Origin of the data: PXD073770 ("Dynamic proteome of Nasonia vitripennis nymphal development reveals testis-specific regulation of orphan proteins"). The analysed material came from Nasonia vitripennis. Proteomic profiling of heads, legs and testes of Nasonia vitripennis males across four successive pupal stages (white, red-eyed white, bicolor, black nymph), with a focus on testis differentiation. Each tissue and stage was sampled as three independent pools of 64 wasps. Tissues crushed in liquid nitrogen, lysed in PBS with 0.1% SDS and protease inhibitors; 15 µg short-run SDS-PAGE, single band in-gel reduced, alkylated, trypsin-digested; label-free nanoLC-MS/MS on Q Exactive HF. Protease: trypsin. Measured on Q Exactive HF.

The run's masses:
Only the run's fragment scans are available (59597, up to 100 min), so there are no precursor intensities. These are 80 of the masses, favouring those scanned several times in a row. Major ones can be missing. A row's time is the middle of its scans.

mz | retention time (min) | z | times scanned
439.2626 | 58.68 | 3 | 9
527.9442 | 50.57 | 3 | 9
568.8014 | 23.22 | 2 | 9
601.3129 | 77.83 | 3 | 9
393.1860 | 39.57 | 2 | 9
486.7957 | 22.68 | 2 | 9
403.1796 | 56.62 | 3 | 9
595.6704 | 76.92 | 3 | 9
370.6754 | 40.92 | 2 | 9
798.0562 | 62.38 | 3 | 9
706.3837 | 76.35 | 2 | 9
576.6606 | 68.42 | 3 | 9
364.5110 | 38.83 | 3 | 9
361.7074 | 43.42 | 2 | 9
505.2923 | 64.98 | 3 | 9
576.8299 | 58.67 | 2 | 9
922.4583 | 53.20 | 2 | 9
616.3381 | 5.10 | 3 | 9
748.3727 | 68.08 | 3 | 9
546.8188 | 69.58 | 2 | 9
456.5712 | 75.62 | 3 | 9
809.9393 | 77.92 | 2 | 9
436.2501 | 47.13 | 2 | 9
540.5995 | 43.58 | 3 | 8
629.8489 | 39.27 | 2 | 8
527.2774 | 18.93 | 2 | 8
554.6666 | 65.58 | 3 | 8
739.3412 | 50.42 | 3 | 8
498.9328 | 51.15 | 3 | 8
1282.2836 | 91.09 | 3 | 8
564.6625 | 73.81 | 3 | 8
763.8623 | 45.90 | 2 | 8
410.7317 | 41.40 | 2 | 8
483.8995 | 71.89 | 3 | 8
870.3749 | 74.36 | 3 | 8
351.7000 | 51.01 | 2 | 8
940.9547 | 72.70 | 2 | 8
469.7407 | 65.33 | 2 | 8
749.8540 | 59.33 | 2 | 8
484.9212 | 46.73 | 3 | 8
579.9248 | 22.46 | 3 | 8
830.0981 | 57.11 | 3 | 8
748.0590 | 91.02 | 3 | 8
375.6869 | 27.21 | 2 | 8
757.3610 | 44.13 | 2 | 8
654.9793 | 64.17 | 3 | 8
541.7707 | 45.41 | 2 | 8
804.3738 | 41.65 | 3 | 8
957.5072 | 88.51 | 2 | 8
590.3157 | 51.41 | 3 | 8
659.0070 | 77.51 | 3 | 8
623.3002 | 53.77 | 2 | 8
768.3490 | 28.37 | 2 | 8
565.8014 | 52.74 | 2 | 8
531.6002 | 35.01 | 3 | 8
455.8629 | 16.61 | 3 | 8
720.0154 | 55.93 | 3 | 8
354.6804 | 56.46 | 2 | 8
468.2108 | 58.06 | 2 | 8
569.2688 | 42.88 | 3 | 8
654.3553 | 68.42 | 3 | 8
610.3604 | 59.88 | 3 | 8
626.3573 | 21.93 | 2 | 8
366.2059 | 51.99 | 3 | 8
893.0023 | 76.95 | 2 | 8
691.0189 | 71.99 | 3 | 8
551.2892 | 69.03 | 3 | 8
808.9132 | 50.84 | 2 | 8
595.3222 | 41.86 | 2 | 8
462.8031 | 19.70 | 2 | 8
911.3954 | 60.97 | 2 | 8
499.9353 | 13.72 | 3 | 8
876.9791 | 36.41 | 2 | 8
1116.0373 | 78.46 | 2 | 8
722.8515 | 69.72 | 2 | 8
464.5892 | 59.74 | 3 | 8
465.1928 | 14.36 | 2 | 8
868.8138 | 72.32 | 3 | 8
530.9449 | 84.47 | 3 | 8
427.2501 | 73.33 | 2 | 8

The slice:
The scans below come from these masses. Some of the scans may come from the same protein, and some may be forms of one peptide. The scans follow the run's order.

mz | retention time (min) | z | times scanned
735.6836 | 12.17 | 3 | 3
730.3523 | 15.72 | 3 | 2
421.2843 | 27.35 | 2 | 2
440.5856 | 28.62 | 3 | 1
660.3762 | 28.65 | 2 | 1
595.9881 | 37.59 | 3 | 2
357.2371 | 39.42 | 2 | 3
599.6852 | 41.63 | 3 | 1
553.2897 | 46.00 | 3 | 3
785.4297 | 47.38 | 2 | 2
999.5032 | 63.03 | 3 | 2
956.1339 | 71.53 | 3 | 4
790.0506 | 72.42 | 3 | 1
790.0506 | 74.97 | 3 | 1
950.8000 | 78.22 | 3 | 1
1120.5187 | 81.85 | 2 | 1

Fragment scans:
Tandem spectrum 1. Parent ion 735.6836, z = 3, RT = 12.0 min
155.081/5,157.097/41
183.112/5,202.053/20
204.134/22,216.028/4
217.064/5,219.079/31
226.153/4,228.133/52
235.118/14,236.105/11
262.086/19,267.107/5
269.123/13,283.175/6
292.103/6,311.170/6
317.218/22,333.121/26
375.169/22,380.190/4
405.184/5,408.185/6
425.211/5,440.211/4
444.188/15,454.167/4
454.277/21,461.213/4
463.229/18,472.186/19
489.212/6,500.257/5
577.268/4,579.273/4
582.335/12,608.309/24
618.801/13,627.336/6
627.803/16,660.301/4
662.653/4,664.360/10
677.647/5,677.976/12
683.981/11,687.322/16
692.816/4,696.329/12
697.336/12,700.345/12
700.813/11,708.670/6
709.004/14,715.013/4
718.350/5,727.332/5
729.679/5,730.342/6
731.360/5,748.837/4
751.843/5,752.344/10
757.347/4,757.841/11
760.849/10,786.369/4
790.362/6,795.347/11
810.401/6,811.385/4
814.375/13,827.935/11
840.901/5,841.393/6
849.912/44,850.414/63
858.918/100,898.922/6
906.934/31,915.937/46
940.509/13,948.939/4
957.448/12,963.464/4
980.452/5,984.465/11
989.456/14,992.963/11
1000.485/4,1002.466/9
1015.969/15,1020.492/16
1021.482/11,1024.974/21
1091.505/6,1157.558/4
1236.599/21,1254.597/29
Assignment: GVAM(+15.99)NPVEHPHGGGNH(+15.99)QHIGK (moderate)
Source protein: Large ribosomal subunit protein uL2 (100118050, K7IWL3), if the peptide is right
Fragment assignments:
| m/z | ion |
|---|---|
| 157.10 | b2 |
| 204.13 | y2 |
| 219.08 | internal-AM(+15.99) |
| 228.13 | b3 |
| 235.12 | internal-HP |
| 262.09 | internal-M(+15.99)N |
| 267.11 | internal-EH |
| 311.17 | b4-64 |
| 317.22 | y3 |
| 333.12 | internal-AM(+15.99)N |
| 375.17 | b4 |
| 425.21 | b5-64 |
| 440.21 | internal-NPVE |
| 454.28 | y4 |
| 461.21 | a5 |
| 463.23 | internal-PVEH |
| 472.19 | b5-17 |
| 489.21 | b5 |
| 579.27 | y11^2 |
| 582.34 | y5 |
| 627.80 | y12^2 |
| 696.33 | y13^2 |
| 697.34 | internal-PVEHPH |
| 729.68 | precursor-18^3 |
| 751.84 | y14-18^2 |
| 752.34 | y14-17^2 |
| 760.85 | y14^2 |
| 814.38 | b8 |
| 849.91 | y16-18^2 |
| 850.41 | y16-17^2 |
| 858.92 | y16^2 |
| 906.93 | y17-18^2 |
| 915.94 | y17^2 |
| 963.46 | y9 |
| 980.45 | y18-18^2 |
| 989.46 | y18^2 |
| 1015.97 | y19-18^2 |
| 1020.49 | y10 |
| 1024.97 | y19^2 |
| 1157.56 | y11 |
| 1254.60 | y12 |

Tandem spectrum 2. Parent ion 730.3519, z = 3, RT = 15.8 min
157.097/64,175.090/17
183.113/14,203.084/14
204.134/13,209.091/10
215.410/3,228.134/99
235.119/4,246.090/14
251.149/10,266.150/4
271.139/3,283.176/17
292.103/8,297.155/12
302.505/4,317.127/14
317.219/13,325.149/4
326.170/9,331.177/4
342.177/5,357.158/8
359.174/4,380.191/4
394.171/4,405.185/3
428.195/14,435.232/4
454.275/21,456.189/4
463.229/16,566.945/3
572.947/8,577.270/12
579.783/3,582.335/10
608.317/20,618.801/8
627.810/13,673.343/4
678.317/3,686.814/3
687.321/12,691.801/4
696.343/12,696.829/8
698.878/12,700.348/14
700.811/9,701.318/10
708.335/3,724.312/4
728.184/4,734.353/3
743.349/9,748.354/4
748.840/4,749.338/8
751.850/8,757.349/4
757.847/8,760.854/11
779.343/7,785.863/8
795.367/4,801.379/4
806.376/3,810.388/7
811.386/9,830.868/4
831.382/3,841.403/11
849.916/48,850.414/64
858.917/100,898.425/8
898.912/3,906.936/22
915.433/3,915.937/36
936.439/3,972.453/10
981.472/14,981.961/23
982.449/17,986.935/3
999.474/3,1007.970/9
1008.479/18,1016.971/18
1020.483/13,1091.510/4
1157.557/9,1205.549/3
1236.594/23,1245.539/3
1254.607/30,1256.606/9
Assignment: GVAMNPVEHPHGGGNH(+15.99)QHIGK (moderate)
Source protein: Large ribosomal subunit protein uL2 (100118050, K7IWL3), if the peptide is right
Fragment assignments:
| m/z | ion |
|---|---|
| 157.10 | b2 |
| 175.09 | internal-AM-28 |
| 203.08 | internal-AM |
| 204.13 | y2 |
| 228.13 | b3 |
| 235.12 | internal-HP |
| 246.09 | internal-MN |
| 251.15 | internal-HI |
| 317.13 | internal-AMN |
| 317.22 | y3 |
| 326.17 | internal-PVE |
| 331.18 | a4 |
| 359.17 | b4 |
| 454.28 | y4 |
| 456.19 | b5-17 |
| 463.23 | internal-PVEH |
| 582.34 | y5 |
| 627.81 | y12^2 |
| 678.32 | y19^3 |
| 696.34 | y13^2 |
| 751.85 | y14-18^2 |
| 760.85 | y14^2 |
| 795.37 | b16-18^2 |
| 801.38 | y15-18^2 |
| 810.39 | y15^2 |
| 849.92 | y16-18^2 |
| 850.41 | y16-17^2 |
| 858.92 | y16^2 |
| 906.94 | y17-18^2 |
| 915.94 | y17^2 |
| 972.45 | y18-18^2 |
| 981.47 | y18^2 |
| 1007.97 | y19-18^2 |
| 1008.48 | y19-17^2 |
| 1016.97 | y19^2 |
| 1020.48 | y10 |
| 1157.56 | y11 |
| 1254.61 | y12 |

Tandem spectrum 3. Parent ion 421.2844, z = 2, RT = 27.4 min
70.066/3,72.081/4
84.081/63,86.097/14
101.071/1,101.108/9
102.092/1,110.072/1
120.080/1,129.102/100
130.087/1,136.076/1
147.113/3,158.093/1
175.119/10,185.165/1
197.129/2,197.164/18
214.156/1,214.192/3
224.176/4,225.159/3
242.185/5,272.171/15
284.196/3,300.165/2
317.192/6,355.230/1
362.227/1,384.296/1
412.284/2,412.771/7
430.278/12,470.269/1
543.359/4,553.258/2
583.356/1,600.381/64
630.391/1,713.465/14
Assignment: KIGLIAAR (very high)
Source protein: Large ribosomal subunit protein uL2 (100118050, K7IWL3)
Fragment assignments:
| m/z | ion |
|---|---|
| 84.08 | K-17 immonium |
| 86.10 | L/I immonium |
| 101.11 | a1 |
| 158.09 | y1-17 |
| 175.12 | y1 |
| 214.19 | a2 |
| 224.18 | b2-18 |
| 225.16 | b2-17 |
| 242.19 | b2 |
| 284.20 | internal-IGL |
| 300.17 | y3-17 |
| 317.19 | y3 |
| 355.23 | internal-GLIA |
| 412.77 | precursor-17^2 |
| 430.28 | y4 |
| 543.36 | y5 |
| 583.36 | y6-17 |
| 600.38 | y6 |
| 713.47 | y7 |

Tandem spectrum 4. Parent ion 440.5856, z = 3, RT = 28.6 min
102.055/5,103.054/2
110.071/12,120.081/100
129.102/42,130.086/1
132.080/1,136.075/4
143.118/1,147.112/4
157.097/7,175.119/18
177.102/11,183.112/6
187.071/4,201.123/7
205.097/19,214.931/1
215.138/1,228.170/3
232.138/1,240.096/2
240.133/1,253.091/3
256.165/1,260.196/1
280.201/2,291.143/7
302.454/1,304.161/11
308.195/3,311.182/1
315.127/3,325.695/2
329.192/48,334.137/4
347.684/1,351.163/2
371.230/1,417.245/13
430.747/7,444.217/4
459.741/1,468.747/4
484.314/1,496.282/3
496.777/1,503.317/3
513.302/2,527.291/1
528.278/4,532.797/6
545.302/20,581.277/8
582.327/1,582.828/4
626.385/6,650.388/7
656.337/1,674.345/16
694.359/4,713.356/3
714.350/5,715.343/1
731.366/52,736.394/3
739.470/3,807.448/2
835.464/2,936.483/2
Assignment: GVVKEIIHDPGR (very high)
Source protein: Large ribosomal subunit protein uL2 (100118050, K7IWL3)
Fragment assignments:
| m/z | ion |
|---|---|
| 102.06 | E immonium |
| 110.07 | H immonium |
| 129.10 | a2 |
| 157.10 | b2 |
| 175.12 | y1 |
| 228.17 | a3 |
| 232.14 | y2 |
| 256.17 | b3 |
| 291.14 | y5^2 |
| 311.18 | y3-18 |
| 329.19 | y3 |
| 347.68 | y6^2 |
| 371.23 | internal-KEI |
| 444.22 | y4 |
| 459.74 | y8-18^2 |
| 468.75 | y8^2 |
| 484.31 | internal-KEII |
| 496.28 | b9^2 |
| 513.30 | b5 |
| 532.80 | y9^2 |
| 581.28 | y5 |
| 582.33 | y10^2 |
| 626.39 | b6 |
| 694.36 | y6 |
| 739.47 | b7 |
| 807.45 | y7 |
| 936.48 | y8 |
Likely interfering peptide: FGEQIER, charge 2, m/z 439.72; its peaks: b2 205.10, y2 304.16, b3 334.14, y3 417.25, y4 545.30, y5 674.35, y6 731.37

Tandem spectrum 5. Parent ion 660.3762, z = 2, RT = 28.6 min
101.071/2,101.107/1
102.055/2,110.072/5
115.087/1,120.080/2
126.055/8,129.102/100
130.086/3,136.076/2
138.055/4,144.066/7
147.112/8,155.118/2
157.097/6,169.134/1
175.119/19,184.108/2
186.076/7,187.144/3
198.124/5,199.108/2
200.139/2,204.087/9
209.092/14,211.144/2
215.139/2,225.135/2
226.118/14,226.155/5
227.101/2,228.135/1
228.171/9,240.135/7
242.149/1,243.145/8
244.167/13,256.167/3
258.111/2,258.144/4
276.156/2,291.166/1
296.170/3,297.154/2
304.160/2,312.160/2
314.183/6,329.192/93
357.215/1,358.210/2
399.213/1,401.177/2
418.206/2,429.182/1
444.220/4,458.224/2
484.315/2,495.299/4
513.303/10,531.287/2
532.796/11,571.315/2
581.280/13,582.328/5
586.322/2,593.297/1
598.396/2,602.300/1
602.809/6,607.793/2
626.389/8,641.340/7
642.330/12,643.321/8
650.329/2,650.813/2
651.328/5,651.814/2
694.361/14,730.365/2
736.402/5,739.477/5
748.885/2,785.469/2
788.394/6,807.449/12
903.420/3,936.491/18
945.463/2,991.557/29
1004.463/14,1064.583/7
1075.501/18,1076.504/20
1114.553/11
Same neutral mass as scan 4, at another charge and at about the same time. Recurring here: scan 4's y3, y4, y5, y6, y7, y8, y9^2 and y10^2.
Assignment: GVVKEIIHDPGR (very high)
Source protein: Large ribosomal subunit protein uL2 (100118050, K7IWL3)
Fragment assignments:
| m/z | ion |
|---|---|
| 101.11 | K immonium |
| 102.06 | E immonium |
| 110.07 | H immonium |
| 129.10 | a2 |
| 157.10 | b2 |
| 175.12 | y1 |
| 228.17 | a3 |
| 240.14 | internal-KE-18 |
| 256.17 | b3 |
| 258.14 | internal-KE |
| 329.19 | y3 |
| 357.22 | internal-VKE |
| 444.22 | y4 |
| 484.32 | internal-KEII |
| 513.30 | b5 |
| 532.80 | y9^2 |
| 581.28 | y5 |
| 582.33 | y10^2 |
| 598.40 | a6 |
| 626.39 | b6 |
| 694.36 | y6 |
| 739.48 | b7 |
| 807.45 | y7 |
| 936.49 | y8 |
| 991.56 | b9 |
| 1064.58 | y9 |

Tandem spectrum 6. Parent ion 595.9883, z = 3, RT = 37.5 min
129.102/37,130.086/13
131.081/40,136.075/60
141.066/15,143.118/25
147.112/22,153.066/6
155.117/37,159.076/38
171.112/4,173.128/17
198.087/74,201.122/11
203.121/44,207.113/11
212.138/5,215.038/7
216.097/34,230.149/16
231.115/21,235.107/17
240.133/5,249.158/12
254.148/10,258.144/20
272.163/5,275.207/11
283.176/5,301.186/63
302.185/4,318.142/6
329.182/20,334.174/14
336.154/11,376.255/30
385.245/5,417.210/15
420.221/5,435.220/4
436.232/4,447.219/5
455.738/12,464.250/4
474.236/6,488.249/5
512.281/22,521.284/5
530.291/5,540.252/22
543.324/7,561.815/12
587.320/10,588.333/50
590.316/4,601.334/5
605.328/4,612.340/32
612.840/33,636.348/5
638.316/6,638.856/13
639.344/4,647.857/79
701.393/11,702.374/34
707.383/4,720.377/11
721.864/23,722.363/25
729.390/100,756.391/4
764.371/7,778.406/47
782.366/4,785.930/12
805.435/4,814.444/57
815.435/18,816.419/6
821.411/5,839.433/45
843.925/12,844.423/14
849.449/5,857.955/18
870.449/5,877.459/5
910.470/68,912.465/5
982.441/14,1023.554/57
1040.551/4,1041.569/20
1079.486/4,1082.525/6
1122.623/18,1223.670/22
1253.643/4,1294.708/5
Assignment: ASGLYATVIAHNPDTKK (very high)
Source protein: Large ribosomal subunit protein uL2 (100118050, K7IWL3)
Fragment assignments:
| m/z | ion |
|---|---|
| 129.10 | y1-18 |
| 130.09 | y1-17 |
| 131.08 | a2 |
| 136.08 | Y immonium |
| 141.07 | b2-18 |
| 143.12 | internal-GL-28 |
| 147.11 | y1 |
| 159.08 | b2 |
| 171.11 | internal-GL |
| 173.13 | internal-TV-28 |
| 198.09 | b3-18 |
| 201.12 | internal-TV |
| 207.11 | internal-YA-28 |
| 212.14 | internal-TK-18 |
| 216.10 | b3 |
| 230.15 | internal-TK |
| 235.11 | internal-YA |
| 240.13 | internal-SGL-18 |
| 258.14 | internal-SGL |
| 275.21 | y2 |
| 301.19 | a4 |
| 318.14 | internal-YAT-18 |
| 329.18 | b4 |
| 334.17 | internal-GLY |
| 336.15 | internal-YAT |
| 376.26 | y3 |
| 385.25 | internal-ATVI |
| 420.22 | y7^2 |
| 435.22 | internal-YATV |
| 436.23 | internal-IAHN |
| 455.74 | y8^2 |
| 474.24 | b5-18 |
| 512.28 | y9^2 |
| 561.82 | y10^2 |
| 588.33 | y5 |
| 590.32 | precursor-17^3 |
| 612.34 | y11^2 |
| 612.84 | y11^2+i |
| 638.86 | y12-18^2 |
| 647.86 | y12^2 |
| 702.37 | y6 |
| 720.38 | y13-18^2 |
| 729.39 | y13^2 |
| 785.93 | y14^2 |
| 805.44 | y15-18^2 |
| 814.44 | y15^2 |
| 839.43 | y7 |
| 849.45 | y16-17^2 |
| 857.96 | y16^2 |
| 910.47 | y8 |
| 1023.55 | y9 |
| 1122.62 | y10 |
| 1223.67 | y11 |
| 1294.71 | y12 |

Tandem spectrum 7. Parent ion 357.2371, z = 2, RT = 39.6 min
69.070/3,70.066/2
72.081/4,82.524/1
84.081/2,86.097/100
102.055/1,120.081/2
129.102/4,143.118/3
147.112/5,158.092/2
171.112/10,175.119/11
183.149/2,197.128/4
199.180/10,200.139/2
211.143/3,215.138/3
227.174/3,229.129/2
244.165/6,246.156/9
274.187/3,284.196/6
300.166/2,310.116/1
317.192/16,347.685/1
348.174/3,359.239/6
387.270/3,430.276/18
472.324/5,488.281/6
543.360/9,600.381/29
Compared with scan 3, this peptide measures about 128.09 Da lighter. Recurring here: scan 3's y1, y3, y4, y5 and y6.
Assignment: IGLIAAR (very high)
Source protein: Large ribosomal subunit protein uL2 (100118050, K7IWL3)
Fragment assignments:
| m/z | ion |
|---|---|
| 86.10 | L/I immonium |
| 143.12 | a2 |
| 158.09 | y1-17 |
| 171.11 | b2 |
| 175.12 | y1 |
| 199.18 | internal-LI-28 |
| 227.17 | internal-LI |
| 229.13 | y2-17 |
| 246.16 | y2 |
| 284.20 | b3 |
| 300.17 | y3-17 |
| 317.19 | y3 |
| 430.28 | y4 |
| 543.36 | y5 |
| 600.38 | y6 |

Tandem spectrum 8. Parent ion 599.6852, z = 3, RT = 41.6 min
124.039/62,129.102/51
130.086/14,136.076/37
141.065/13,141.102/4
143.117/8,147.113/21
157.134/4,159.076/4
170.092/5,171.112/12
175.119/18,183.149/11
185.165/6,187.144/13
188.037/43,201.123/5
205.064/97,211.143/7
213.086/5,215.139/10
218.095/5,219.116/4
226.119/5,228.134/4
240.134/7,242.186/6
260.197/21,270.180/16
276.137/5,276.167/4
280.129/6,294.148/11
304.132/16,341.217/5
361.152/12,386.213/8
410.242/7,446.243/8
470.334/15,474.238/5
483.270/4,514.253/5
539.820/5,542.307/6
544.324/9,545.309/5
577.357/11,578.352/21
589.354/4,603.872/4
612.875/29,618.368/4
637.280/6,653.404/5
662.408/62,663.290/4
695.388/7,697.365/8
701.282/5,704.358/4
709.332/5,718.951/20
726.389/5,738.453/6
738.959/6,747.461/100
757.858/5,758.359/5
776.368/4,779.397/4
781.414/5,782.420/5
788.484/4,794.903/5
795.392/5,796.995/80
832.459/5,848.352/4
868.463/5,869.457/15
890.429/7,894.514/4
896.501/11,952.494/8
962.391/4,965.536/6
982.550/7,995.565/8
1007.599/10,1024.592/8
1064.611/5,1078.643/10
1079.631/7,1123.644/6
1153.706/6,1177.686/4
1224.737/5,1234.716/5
Assignment: GM(+15.99)VGIVAGGGRIDKPILK (very high)
Source protein: Large ribosomal subunit protein uL2 (100118050, K7IWL3)
Fragment assignments:
| m/z | ion |
|---|---|
| 129.10 | y1-18 |
| 130.09 | y1-17 |
| 141.07 | b2-64 |
| 143.12 | internal-GI-28 |
| 147.11 | y1 |
| 171.11 | internal-GI |
| 183.15 | internal-PI-28 |
| 187.14 | y3^2 |
| 205.06 | b2 |
| 211.14 | internal-PI |
| 228.13 | internal-VAG |
| 240.13 | b3-64 |
| 242.19 | y2-18 |
| 260.20 | y2 |
| 270.18 | internal-VGI |
| 276.14 | a3 |
| 304.13 | b3 |
| 341.22 | internal-GIVA |
| 361.15 | b4 |
| 410.24 | b5-64 |
| 446.24 | a5 |
| 470.33 | y4 |
| 474.24 | b5 |
| 577.36 | y11^2 |
| 578.35 | precursor-64^3 |
| 603.87 | y12-18^2 |
| 612.88 | y12^2 |
| 653.40 | y13-18^2 |
| 662.41 | y13^2 |
| 718.95 | y14^2 |
| 738.45 | y15-18^2 |
| 738.96 | y15-18^2+i |
| 747.46 | y15^2 |
| 788.48 | y16-17^2 |
| 797.00 | y16^2 |
| 1153.71 | y11 |
| 1224.74 | y12 |

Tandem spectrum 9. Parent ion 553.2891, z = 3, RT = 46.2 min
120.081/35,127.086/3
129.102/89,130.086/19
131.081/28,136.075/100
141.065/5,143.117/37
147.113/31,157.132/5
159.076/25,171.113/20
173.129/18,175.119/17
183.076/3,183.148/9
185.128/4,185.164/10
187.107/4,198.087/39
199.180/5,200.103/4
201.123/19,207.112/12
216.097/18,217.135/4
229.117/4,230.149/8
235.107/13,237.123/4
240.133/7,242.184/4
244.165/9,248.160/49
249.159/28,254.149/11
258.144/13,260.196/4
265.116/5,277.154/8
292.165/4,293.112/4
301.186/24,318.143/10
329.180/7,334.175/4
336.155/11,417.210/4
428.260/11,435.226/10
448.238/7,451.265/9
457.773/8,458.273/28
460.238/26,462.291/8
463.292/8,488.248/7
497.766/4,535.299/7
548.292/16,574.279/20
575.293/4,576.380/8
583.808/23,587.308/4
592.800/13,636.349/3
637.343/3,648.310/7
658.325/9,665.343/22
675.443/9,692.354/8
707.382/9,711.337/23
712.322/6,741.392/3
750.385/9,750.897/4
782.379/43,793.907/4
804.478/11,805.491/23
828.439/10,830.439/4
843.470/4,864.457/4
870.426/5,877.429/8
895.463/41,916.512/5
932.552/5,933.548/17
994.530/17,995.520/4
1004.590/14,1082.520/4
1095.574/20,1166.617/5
Relative to scan 6, this peptide measures about 128.10 Da lighter. The peaks in common include that scan's b2, b3, b4 and y1. Shifted by that mass: that scan's y3 to 248.16 (y2 here), y5 to 460.24 (y4 here), y6 to 574.28 (y5 here), y7 to 711.34 (y6 here), y8 to 782.38 (y7 here).
Assignment: ASGLYATVIAHNPDTK (very high)
Source protein: Large ribosomal subunit protein uL2 (100118050, K7IWL3)
Fragment assignments:
| m/z | ion |
|---|---|
| 129.10 | y1-18 |
| 130.09 | y1-17 |
| 131.08 | a2 |
| 136.08 | Y immonium |
| 141.07 | b2-18 |
| 143.12 | internal-GL-28 |
| 147.11 | y1 |
| 157.13 | internal-IA-28 |
| 159.08 | b2 |
| 171.11 | internal-GL |
| 173.13 | internal-TV-28 |
| 185.13 | internal-IA |
| 198.09 | b3-18 |
| 201.12 | internal-TV |
| 207.11 | internal-YA-28 |
| 216.10 | b3 |
| 230.15 | y2-18 |
| 235.11 | internal-YA |
| 240.13 | internal-SGL-18 |
| 248.16 | y2 |
| 249.16 | internal-LY-28 |
| 258.14 | internal-SGL |
| 277.15 | internal-LY |
| 301.19 | a4 |
| 318.14 | internal-YAT-18 |
| 329.18 | b4 |
| 334.18 | internal-GLY |
| 336.16 | internal-YAT |
| 448.24 | y8^2 |
| 460.24 | y4 |
| 497.77 | y9^2 |
| 548.29 | y10^2 |
| 574.28 | y5 |
| 575.29 | y11-17^2 |
| 583.81 | y11^2 |
| 665.34 | y12^2 |
| 711.34 | y6 |
| 741.39 | y14-18^2 |
| 750.39 | y14^2 |
| 782.38 | y7 |
| 793.91 | y15^2 |
| 895.46 | y8 |
| 994.53 | y9 |
| 1095.57 | y10 |
| 1166.62 | y11 |

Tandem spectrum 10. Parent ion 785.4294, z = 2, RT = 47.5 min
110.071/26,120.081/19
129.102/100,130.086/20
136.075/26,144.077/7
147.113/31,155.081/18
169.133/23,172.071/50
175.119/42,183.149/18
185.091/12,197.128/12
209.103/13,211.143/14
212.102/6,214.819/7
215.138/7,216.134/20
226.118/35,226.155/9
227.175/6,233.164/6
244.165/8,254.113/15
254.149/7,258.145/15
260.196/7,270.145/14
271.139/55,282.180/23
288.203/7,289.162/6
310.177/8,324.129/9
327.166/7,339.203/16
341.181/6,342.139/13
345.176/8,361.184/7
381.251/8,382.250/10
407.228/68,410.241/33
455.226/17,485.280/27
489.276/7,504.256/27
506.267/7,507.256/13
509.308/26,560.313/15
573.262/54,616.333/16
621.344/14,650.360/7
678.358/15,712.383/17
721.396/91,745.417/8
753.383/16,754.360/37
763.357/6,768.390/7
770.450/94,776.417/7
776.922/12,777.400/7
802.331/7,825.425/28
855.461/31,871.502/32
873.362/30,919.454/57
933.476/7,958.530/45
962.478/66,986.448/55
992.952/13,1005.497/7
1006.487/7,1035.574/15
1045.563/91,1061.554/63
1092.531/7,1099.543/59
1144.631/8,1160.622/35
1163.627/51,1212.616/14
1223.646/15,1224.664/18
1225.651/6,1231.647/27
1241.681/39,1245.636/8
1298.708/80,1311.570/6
Assignment: GAPLAVVHFRDPYK (very high)
Source protein: Large ribosomal subunit protein uL2 (100118050, K7IWL3)
Fragment assignments:
| m/z | ion |
|---|---|
| 110.07 | H immonium |
| 120.08 | F immonium |
| 129.10 | y1-18 |
| 130.09 | y1-17 |
| 136.08 | Y immonium |
| 147.11 | y1 |
| 226.12 | b3 |
| 282.18 | internal-APL |
| 310.18 | y2 |
| 339.20 | b4 |
| 381.25 | internal-PLAV |
| 407.23 | y3 |
| 410.24 | b5 |
| 509.31 | b6 |
| 616.33 | y10^2 |
| 678.36 | y5 |
| 712.38 | b13^2 |
| 721.40 | y12^2 |
| 776.42 | precursor-18^2 |
| 776.92 | precursor-17^2 |
| 825.43 | y6 |
| 962.48 | y7 |
| 1061.55 | y8 |
| 1160.62 | y9 |
| 1163.63 | b11 |
| 1231.65 | y10 |
Likely interfering peptide: NGSTIILANDPDADR, charge 2, m/z 786.39; its peaks: b2 172.07, y1 175.12, y3 361.18, y5 573.26, y7 802.33, y9 986.45, y10 1099.54, y11 1212.62

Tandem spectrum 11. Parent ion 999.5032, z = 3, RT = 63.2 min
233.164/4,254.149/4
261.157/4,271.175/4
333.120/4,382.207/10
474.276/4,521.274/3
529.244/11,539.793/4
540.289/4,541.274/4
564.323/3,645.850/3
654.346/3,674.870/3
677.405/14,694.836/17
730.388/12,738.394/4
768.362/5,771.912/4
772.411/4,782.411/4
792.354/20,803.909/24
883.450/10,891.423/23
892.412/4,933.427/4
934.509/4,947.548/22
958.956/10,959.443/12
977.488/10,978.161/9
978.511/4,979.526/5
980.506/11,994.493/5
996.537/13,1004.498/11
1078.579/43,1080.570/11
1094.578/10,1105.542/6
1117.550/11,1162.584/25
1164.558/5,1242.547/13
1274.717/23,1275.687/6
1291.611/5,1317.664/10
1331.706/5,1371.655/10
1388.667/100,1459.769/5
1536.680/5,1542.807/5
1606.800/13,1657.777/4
Assignment: KANLHIGNVMPVGQM(+15.99)PEGTIVC(+57.02)NLEEK via the M+2 peak (very high)
Source protein: Large ribosomal subunit protein uL2 (100118050, K7IWL3)
Fragment assignments:
| m/z | ion |
|---|---|
| 254.15 | internal-PVG |
| 333.12 | internal-GQM(+15.99) |
| 382.21 | internal-PVGQ |
| 474.28 | b9^2 |
| 529.24 | internal-PVGQM(+15.99) |
| 539.79 | b10^2 |
| 564.32 | b5 |
| 677.41 | b6 |
| 694.84 | y12^2 |
| 730.39 | b14^2 |
| 768.36 | y13^2 |
| 792.35 | y6 |
| 803.91 | b15^2 |
| 891.42 | y7 |
| 947.55 | b9 |
| 958.96 | y17^2 |
| 1004.50 | y8 |
| 1078.58 | b10 |
| 1105.54 | y9 |
| 1162.58 | y10 |
| 1274.72 | b12 |
| 1291.61 | y11 |
| 1331.71 | b13 |
| 1371.66 | y12-17 |
| 1388.67 | y12 |
| 1459.77 | b14 |
| 1542.81 | b15-64 |
| 1606.80 | b15 |

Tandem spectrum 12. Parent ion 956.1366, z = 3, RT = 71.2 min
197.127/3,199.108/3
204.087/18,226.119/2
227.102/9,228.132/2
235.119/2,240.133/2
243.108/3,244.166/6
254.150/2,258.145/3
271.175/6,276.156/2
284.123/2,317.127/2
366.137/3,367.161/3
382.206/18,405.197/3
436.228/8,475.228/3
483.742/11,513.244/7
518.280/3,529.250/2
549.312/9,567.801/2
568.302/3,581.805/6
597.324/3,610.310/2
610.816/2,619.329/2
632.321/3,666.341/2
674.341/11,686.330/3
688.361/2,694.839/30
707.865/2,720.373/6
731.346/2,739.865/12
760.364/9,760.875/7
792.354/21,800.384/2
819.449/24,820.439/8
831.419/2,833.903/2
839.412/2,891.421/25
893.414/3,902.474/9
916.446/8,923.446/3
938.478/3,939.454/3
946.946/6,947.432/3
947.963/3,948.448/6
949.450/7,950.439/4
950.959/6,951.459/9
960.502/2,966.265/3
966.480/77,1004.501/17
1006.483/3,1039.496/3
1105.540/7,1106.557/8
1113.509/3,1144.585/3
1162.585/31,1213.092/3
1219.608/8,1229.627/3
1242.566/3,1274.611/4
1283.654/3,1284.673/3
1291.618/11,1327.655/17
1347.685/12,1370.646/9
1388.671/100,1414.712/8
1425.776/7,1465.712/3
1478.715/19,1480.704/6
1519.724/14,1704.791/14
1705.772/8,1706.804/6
Assignment: ANLHIGNVM(+15.99)PVGQMPEGTIVC(+57.02)NLEEK (very high)
Source protein: Large ribosomal subunit protein uL2 (100118050, K7IWL3)
Fragment assignments:
| m/z | ion |
|---|---|
| 197.13 | internal-PV |
| 199.11 | internal-PE-28 |
| 227.10 | internal-PE |
| 228.13 | internal-NL |
| 254.15 | internal-PVG |
| 258.15 | y2-18 |
| 271.18 | a3 |
| 276.16 | y2 |
| 284.12 | internal-PEG |
| 317.13 | internal-GQM |
| 382.21 | internal-PVGQ |
| 405.20 | y3 |
| 436.23 | b4 |
| 475.23 | b9-17^2 |
| 483.74 | b9^2 |
| 513.24 | internal-PVGQM |
| 518.28 | y4 |
| 549.31 | b5 |
| 581.81 | b11^2 |
| 597.32 | internal-PEGTIV |
| 610.31 | b12^2 |
| 610.82 | b12^2+i |
| 632.32 | y5 |
| 674.34 | b13^2 |
| 686.33 | y12-17^2 |
| 694.84 | y12^2 |
| 720.37 | b7 |
| 731.35 | b14-17^2 |
| 739.87 | b14^2 |
| 760.36 | y13^2 |
| 792.35 | y6 |
| 819.45 | b8 |
| 891.42 | y7 |
| 893.41 | y16-18^2 |
| 923.45 | b18-17^2 |
| 938.48 | a9 |
| 949.45 | b9-17 |
| 950.96 | y17^2 |
| 951.46 | y17^2+i |
| 966.48 | b9 |
| 1004.50 | y8 |
| 1105.54 | y9 |
| 1144.59 | b11-18 |
| 1162.59 | b11 |
| 1219.61 | b12 |
| 1274.61 | y11-17 |
| 1291.62 | y11 |
| 1347.69 | b13 |
| 1370.65 | y12-18 |
| 1388.67 | y12 |
| 1414.71 | b14-64 |
| 1478.72 | b14 |
| 1519.72 | y13 |
| 1704.79 | b16 |

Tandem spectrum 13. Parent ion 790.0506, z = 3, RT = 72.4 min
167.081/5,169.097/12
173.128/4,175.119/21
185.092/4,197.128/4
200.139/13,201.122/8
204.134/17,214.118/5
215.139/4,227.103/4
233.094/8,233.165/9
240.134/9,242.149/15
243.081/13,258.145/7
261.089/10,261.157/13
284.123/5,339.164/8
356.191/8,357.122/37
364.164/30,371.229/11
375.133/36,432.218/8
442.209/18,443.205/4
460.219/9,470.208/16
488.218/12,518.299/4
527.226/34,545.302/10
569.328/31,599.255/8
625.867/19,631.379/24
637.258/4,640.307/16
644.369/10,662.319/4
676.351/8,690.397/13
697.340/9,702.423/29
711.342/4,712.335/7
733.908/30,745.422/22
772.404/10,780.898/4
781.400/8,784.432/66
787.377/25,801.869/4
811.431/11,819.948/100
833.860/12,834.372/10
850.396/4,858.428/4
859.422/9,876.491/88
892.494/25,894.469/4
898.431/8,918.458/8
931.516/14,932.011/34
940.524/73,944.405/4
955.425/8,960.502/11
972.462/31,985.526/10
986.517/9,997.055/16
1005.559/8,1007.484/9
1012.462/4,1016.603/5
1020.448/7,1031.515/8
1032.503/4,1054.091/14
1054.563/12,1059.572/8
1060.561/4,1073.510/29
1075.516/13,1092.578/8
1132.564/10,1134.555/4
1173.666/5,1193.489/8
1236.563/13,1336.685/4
Assignment: KELFIAPEGM(+15.99)YTGQFLYC(+57.02)GK (very high)
Source protein: Large ribosomal subunit protein uL2 (100118050, K7IWL3)
Fragment assignments:
| m/z | ion |
|---|---|
| 204.13 | y2 |
| 240.13 | b2-18 |
| 258.15 | b2 |
| 284.12 | internal-PEG |
| 364.16 | y3 |
| 371.23 | b3 |
| 518.30 | b4 |
| 527.23 | y4 |
| 631.38 | b5 |
| 640.31 | y5 |
| 702.42 | b6 |
| 787.38 | y6 |
| 801.87 | y14-64^2 |
| 833.86 | y14^2 |
| 898.43 | y7-17 |
| 955.43 | y8-17 |
| 972.46 | y8 |
| 985.53 | b9 |
| 1073.51 | y9 |
| 1132.56 | b10 |
| 1236.56 | y10 |

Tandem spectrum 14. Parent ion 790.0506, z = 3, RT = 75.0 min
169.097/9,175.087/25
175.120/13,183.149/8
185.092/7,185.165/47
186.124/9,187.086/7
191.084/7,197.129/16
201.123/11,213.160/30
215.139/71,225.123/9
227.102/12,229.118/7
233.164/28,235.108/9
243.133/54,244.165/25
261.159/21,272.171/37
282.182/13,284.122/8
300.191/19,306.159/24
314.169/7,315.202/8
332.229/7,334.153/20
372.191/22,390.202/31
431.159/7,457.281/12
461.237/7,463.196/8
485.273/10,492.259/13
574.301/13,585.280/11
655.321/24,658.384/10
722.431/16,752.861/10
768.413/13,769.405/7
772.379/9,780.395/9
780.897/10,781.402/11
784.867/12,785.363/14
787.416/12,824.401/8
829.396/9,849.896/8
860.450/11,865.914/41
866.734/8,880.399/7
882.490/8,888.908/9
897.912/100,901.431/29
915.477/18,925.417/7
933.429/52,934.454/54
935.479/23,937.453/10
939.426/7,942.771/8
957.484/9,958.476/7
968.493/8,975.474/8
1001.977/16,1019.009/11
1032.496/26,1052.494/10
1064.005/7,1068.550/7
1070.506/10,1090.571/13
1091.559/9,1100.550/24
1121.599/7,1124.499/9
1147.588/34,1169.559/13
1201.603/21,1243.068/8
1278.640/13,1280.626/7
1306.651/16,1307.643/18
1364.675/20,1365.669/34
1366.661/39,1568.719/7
Assignment: ELFIAPEGM(+15.99)YTGQFLYC(+57.02)GKK (very high)
Source protein: Large ribosomal subunit protein uL2 (100118050, K7IWL3)
Fragment assignments:
| m/z | ion |
|---|---|
| 215.14 | a2 |
| 225.12 | b2-18 |
| 243.13 | b2 |
| 282.18 | internal-IAP |
| 284.12 | internal-PEG |
| 315.20 | y3-17 |
| 332.23 | y3 |
| 372.19 | b3-18 |
| 390.20 | b3 |
| 431.16 | internal-PEGM(+15.99) |
| 485.27 | b4-18 |
| 492.26 | y4 |
| 655.32 | y5 |
| 752.86 | y13-64^2 |
| 768.41 | y6 |
| 784.87 | y13^2 |
| 785.36 | y13^2+i |
| 865.91 | y15-64^2 |
| 888.91 | y15-18^2 |
| 897.91 | y15^2 |
| 901.43 | y16-64^2 |
| 915.48 | y7 |
| 933.43 | y16^2 |
| 1100.55 | y9 |
| 1201.60 | y10 |
| 1364.68 | y11 |
| 1568.72 | y13 |

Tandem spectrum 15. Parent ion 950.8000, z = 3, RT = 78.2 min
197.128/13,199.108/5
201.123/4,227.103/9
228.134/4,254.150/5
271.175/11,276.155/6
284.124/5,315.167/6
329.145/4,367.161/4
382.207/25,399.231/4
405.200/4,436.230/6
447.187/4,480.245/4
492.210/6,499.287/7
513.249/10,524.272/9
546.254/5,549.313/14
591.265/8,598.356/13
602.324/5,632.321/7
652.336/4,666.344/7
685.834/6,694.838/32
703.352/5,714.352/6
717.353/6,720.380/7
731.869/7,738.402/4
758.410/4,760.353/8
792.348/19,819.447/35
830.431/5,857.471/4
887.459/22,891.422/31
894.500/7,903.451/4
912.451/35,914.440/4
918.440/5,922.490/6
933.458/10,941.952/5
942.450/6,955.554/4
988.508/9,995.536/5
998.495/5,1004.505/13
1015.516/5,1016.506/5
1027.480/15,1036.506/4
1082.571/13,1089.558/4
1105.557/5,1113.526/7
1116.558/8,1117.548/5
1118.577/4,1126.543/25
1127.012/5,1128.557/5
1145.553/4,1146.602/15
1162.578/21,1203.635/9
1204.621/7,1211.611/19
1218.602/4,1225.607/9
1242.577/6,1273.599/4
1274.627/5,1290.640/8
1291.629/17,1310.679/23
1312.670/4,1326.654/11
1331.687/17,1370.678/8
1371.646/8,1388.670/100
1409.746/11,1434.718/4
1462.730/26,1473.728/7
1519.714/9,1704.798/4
Relative to scan 12, this peptide measures about 16.01 Da lighter. Recurring here: that scan's y7, y8, y9, y11, y12, y12^2, y13 and y13^2. Moved by the same mass, divided by the ion's charge: scan 12's b13 to 1331.69, b13^2 to 666.34, b14 to 1462.73, b14^2 to 731.87.
Assignment: ANLHIGNVMPVGQMPEGTIVC(+57.02)NLEEK (very high)
Source protein: Large ribosomal subunit protein uL2 (100118050, K7IWL3)
Fragment assignments:
| m/z | ion |
|---|---|
| 197.13 | internal-PV |
| 199.11 | internal-PE-28 |
| 227.10 | internal-PE |
| 228.13 | internal-NL |
| 254.15 | internal-PVG |
| 271.18 | a3 |
| 276.16 | y2 |
| 284.12 | internal-PEG |
| 382.21 | internal-PVGQ |
| 405.20 | y3 |
| 436.23 | b4 |
| 513.25 | internal-PVGQM |
| 524.27 | b10^2 |
| 549.31 | b5 |
| 602.32 | b12^2 |
| 632.32 | y5 |
| 666.34 | b13^2 |
| 685.83 | y12-18^2 |
| 694.84 | y12^2 |
| 703.35 | b7-17 |
| 720.38 | b7 |
| 731.87 | b14^2 |
| 760.35 | y13^2 |
| 792.35 | y6 |
| 819.45 | b8 |
| 891.42 | y7 |
| 933.46 | b9-17 |
| 941.95 | y17-18^2 |
| 942.45 | y17-17^2 |
| 1004.51 | y8 |
| 1105.56 | y9 |
| 1145.55 | y10-17 |
| 1146.60 | b11 |
| 1162.58 | y10 |
| 1203.64 | b12 |
| 1273.60 | y11-18 |
| 1291.63 | y11 |
| 1331.69 | b13 |
| 1370.68 | y12-18 |
| 1371.65 | y12-17 |
| 1388.67 | y12 |
| 1462.73 | b14 |
| 1519.71 | y13 |
| 1704.80 | y15 |

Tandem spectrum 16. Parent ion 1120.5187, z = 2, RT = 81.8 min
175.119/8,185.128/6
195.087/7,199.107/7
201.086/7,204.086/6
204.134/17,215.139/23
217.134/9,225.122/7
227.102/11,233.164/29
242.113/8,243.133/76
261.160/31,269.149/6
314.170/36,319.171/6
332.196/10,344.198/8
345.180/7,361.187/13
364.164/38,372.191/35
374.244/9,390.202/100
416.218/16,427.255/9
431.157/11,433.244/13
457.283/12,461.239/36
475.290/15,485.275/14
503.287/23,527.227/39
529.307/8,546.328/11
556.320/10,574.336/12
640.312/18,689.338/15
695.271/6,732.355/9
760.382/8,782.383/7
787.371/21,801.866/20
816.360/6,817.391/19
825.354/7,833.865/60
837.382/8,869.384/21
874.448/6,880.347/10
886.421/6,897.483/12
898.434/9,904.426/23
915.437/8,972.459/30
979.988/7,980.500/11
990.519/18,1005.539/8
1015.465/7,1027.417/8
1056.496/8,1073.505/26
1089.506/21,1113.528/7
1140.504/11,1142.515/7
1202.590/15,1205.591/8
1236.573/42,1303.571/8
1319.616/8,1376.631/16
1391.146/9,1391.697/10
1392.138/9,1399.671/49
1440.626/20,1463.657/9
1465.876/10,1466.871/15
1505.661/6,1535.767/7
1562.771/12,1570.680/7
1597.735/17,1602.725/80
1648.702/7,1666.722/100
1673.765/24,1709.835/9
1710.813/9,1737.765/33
Relative to scan 13, this peptide measures about 128.11 Da lighter. Shared peaks include that scan's y2, y3, y4, y5, y8, y9, y10 and y14^2. Moved by the same mass: scan 13's b4 to 390.20 (b3 here).
Assignment: ELFIAPEGM(+15.99)YTGQFLYC(+57.02)GK (very high)
Source protein: Large ribosomal subunit protein uL2 (100118050, K7IWL3)
Fragment assignments:
| m/z | ion |
|---|---|
| 185.13 | internal-IA |
| 199.11 | internal-PE-28 |
| 204.13 | y2 |
| 215.14 | a2 |
| 225.12 | b2-18 |
| 227.10 | internal-PE |
| 233.16 | internal-LF-28 |
| 243.13 | b2 |
| 261.16 | internal-LF |
| 332.20 | internal-FIA |
| 364.16 | y3 |
| 372.19 | b3-18 |
| 374.24 | internal-LFI |
| 390.20 | b3 |
| 431.16 | internal-PEGM(+15.99) |
| 475.29 | a4 |
| 485.28 | b4-18 |
| 503.29 | b4 |
| 527.23 | y4 |
| 640.31 | y5 |
| 695.27 | internal-PEGM(+15.99)YT |
| 801.87 | y14-64^2 |
| 825.35 | y14-17^2 |
| 833.87 | y14^2 |
| 837.38 | y15-64^2 |
| 869.38 | y15^2 |
| 915.44 | y7 |
| 972.46 | y8 |
| 1073.51 | y9 |
| 1236.57 | y10 |
| 1376.63 | y12-64 |
| 1440.63 | y12 |
| 1505.66 | y13-64 |
| 1602.73 | y14-64 |
| 1648.70 | y14-18 |
| 1666.72 | y14 |
| 1673.77 | y15-64 |
| 1737.77 | y15 |

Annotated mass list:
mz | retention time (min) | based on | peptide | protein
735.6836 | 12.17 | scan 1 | GVAM(+15.99)NPVEHPHGGGNH(+15.99)QHIGK (uncertain) | Large ribosomal subunit protein uL2 (K7IWL3), if the peptide is right
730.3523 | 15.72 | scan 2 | GVAMNPVEHPHGGGNH(+15.99)QHIGK (uncertain) | Large ribosomal subunit protein uL2 (K7IWL3), if the peptide is right
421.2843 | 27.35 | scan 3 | KIGLIAAR | Large ribosomal subunit protein uL2 (K7IWL3)
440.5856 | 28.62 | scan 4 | GVVKEIIHDPGR | Large ribosomal subunit protein uL2 (K7IWL3)
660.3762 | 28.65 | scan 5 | GVVKEIIHDPGR | Large ribosomal subunit protein uL2 (K7IWL3)
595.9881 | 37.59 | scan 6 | ASGLYATVIAHNPDTKK | Large ribosomal subunit protein uL2 (K7IWL3)
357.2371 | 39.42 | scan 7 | IGLIAAR | Large ribosomal subunit protein uL2 (K7IWL3)
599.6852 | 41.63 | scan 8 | GM(+15.99)VGIVAGGGRIDKPILK | Large ribosomal subunit protein uL2 (K7IWL3)
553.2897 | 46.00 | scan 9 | ASGLYATVIAHNPDTK | Large ribosomal subunit protein uL2 (K7IWL3)
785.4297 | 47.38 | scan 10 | GAPLAVVHFRDPYK | Large ribosomal subunit protein uL2 (K7IWL3)
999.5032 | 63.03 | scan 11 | KANLHIGNVMPVGQM(+15.99)PEGTIVC(+57.02)NLEEK via the M+2 peak | Large ribosomal subunit protein uL2 (K7IWL3)
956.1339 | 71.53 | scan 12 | ANLHIGNVM(+15.99)PVGQMPEGTIVC(+57.02)NLEEK | Large ribosomal subunit protein uL2 (K7IWL3)
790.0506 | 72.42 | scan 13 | KELFIAPEGM(+15.99)YTGQFLYC(+57.02)GK | Large ribosomal subunit protein uL2 (K7IWL3)
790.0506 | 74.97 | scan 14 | ELFIAPEGM(+15.99)YTGQFLYC(+57.02)GKK | Large ribosomal subunit protein uL2 (K7IWL3)
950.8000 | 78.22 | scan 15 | ANLHIGNVMPVGQMPEGTIVC(+57.02)NLEEK | Large ribosomal subunit protein uL2 (K7IWL3)
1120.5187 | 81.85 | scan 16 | ELFIAPEGM(+15.99)YTGQFLYC(+57.02)GK | Large ribosomal subunit protein uL2 (K7IWL3)

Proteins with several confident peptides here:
- Scans 3, 4, 5, 6, 7, 8, 9, 10, 11, 12, 13, 14, 15 and 16: 12 peptides of Large ribosomal subunit protein uL2 (100118050, K7IWL3). These scans cover residues 43-68, 73-119, 129-145, 164-181 and 234-241 of its 257 residues. Scans 1 and 2 may belong here too.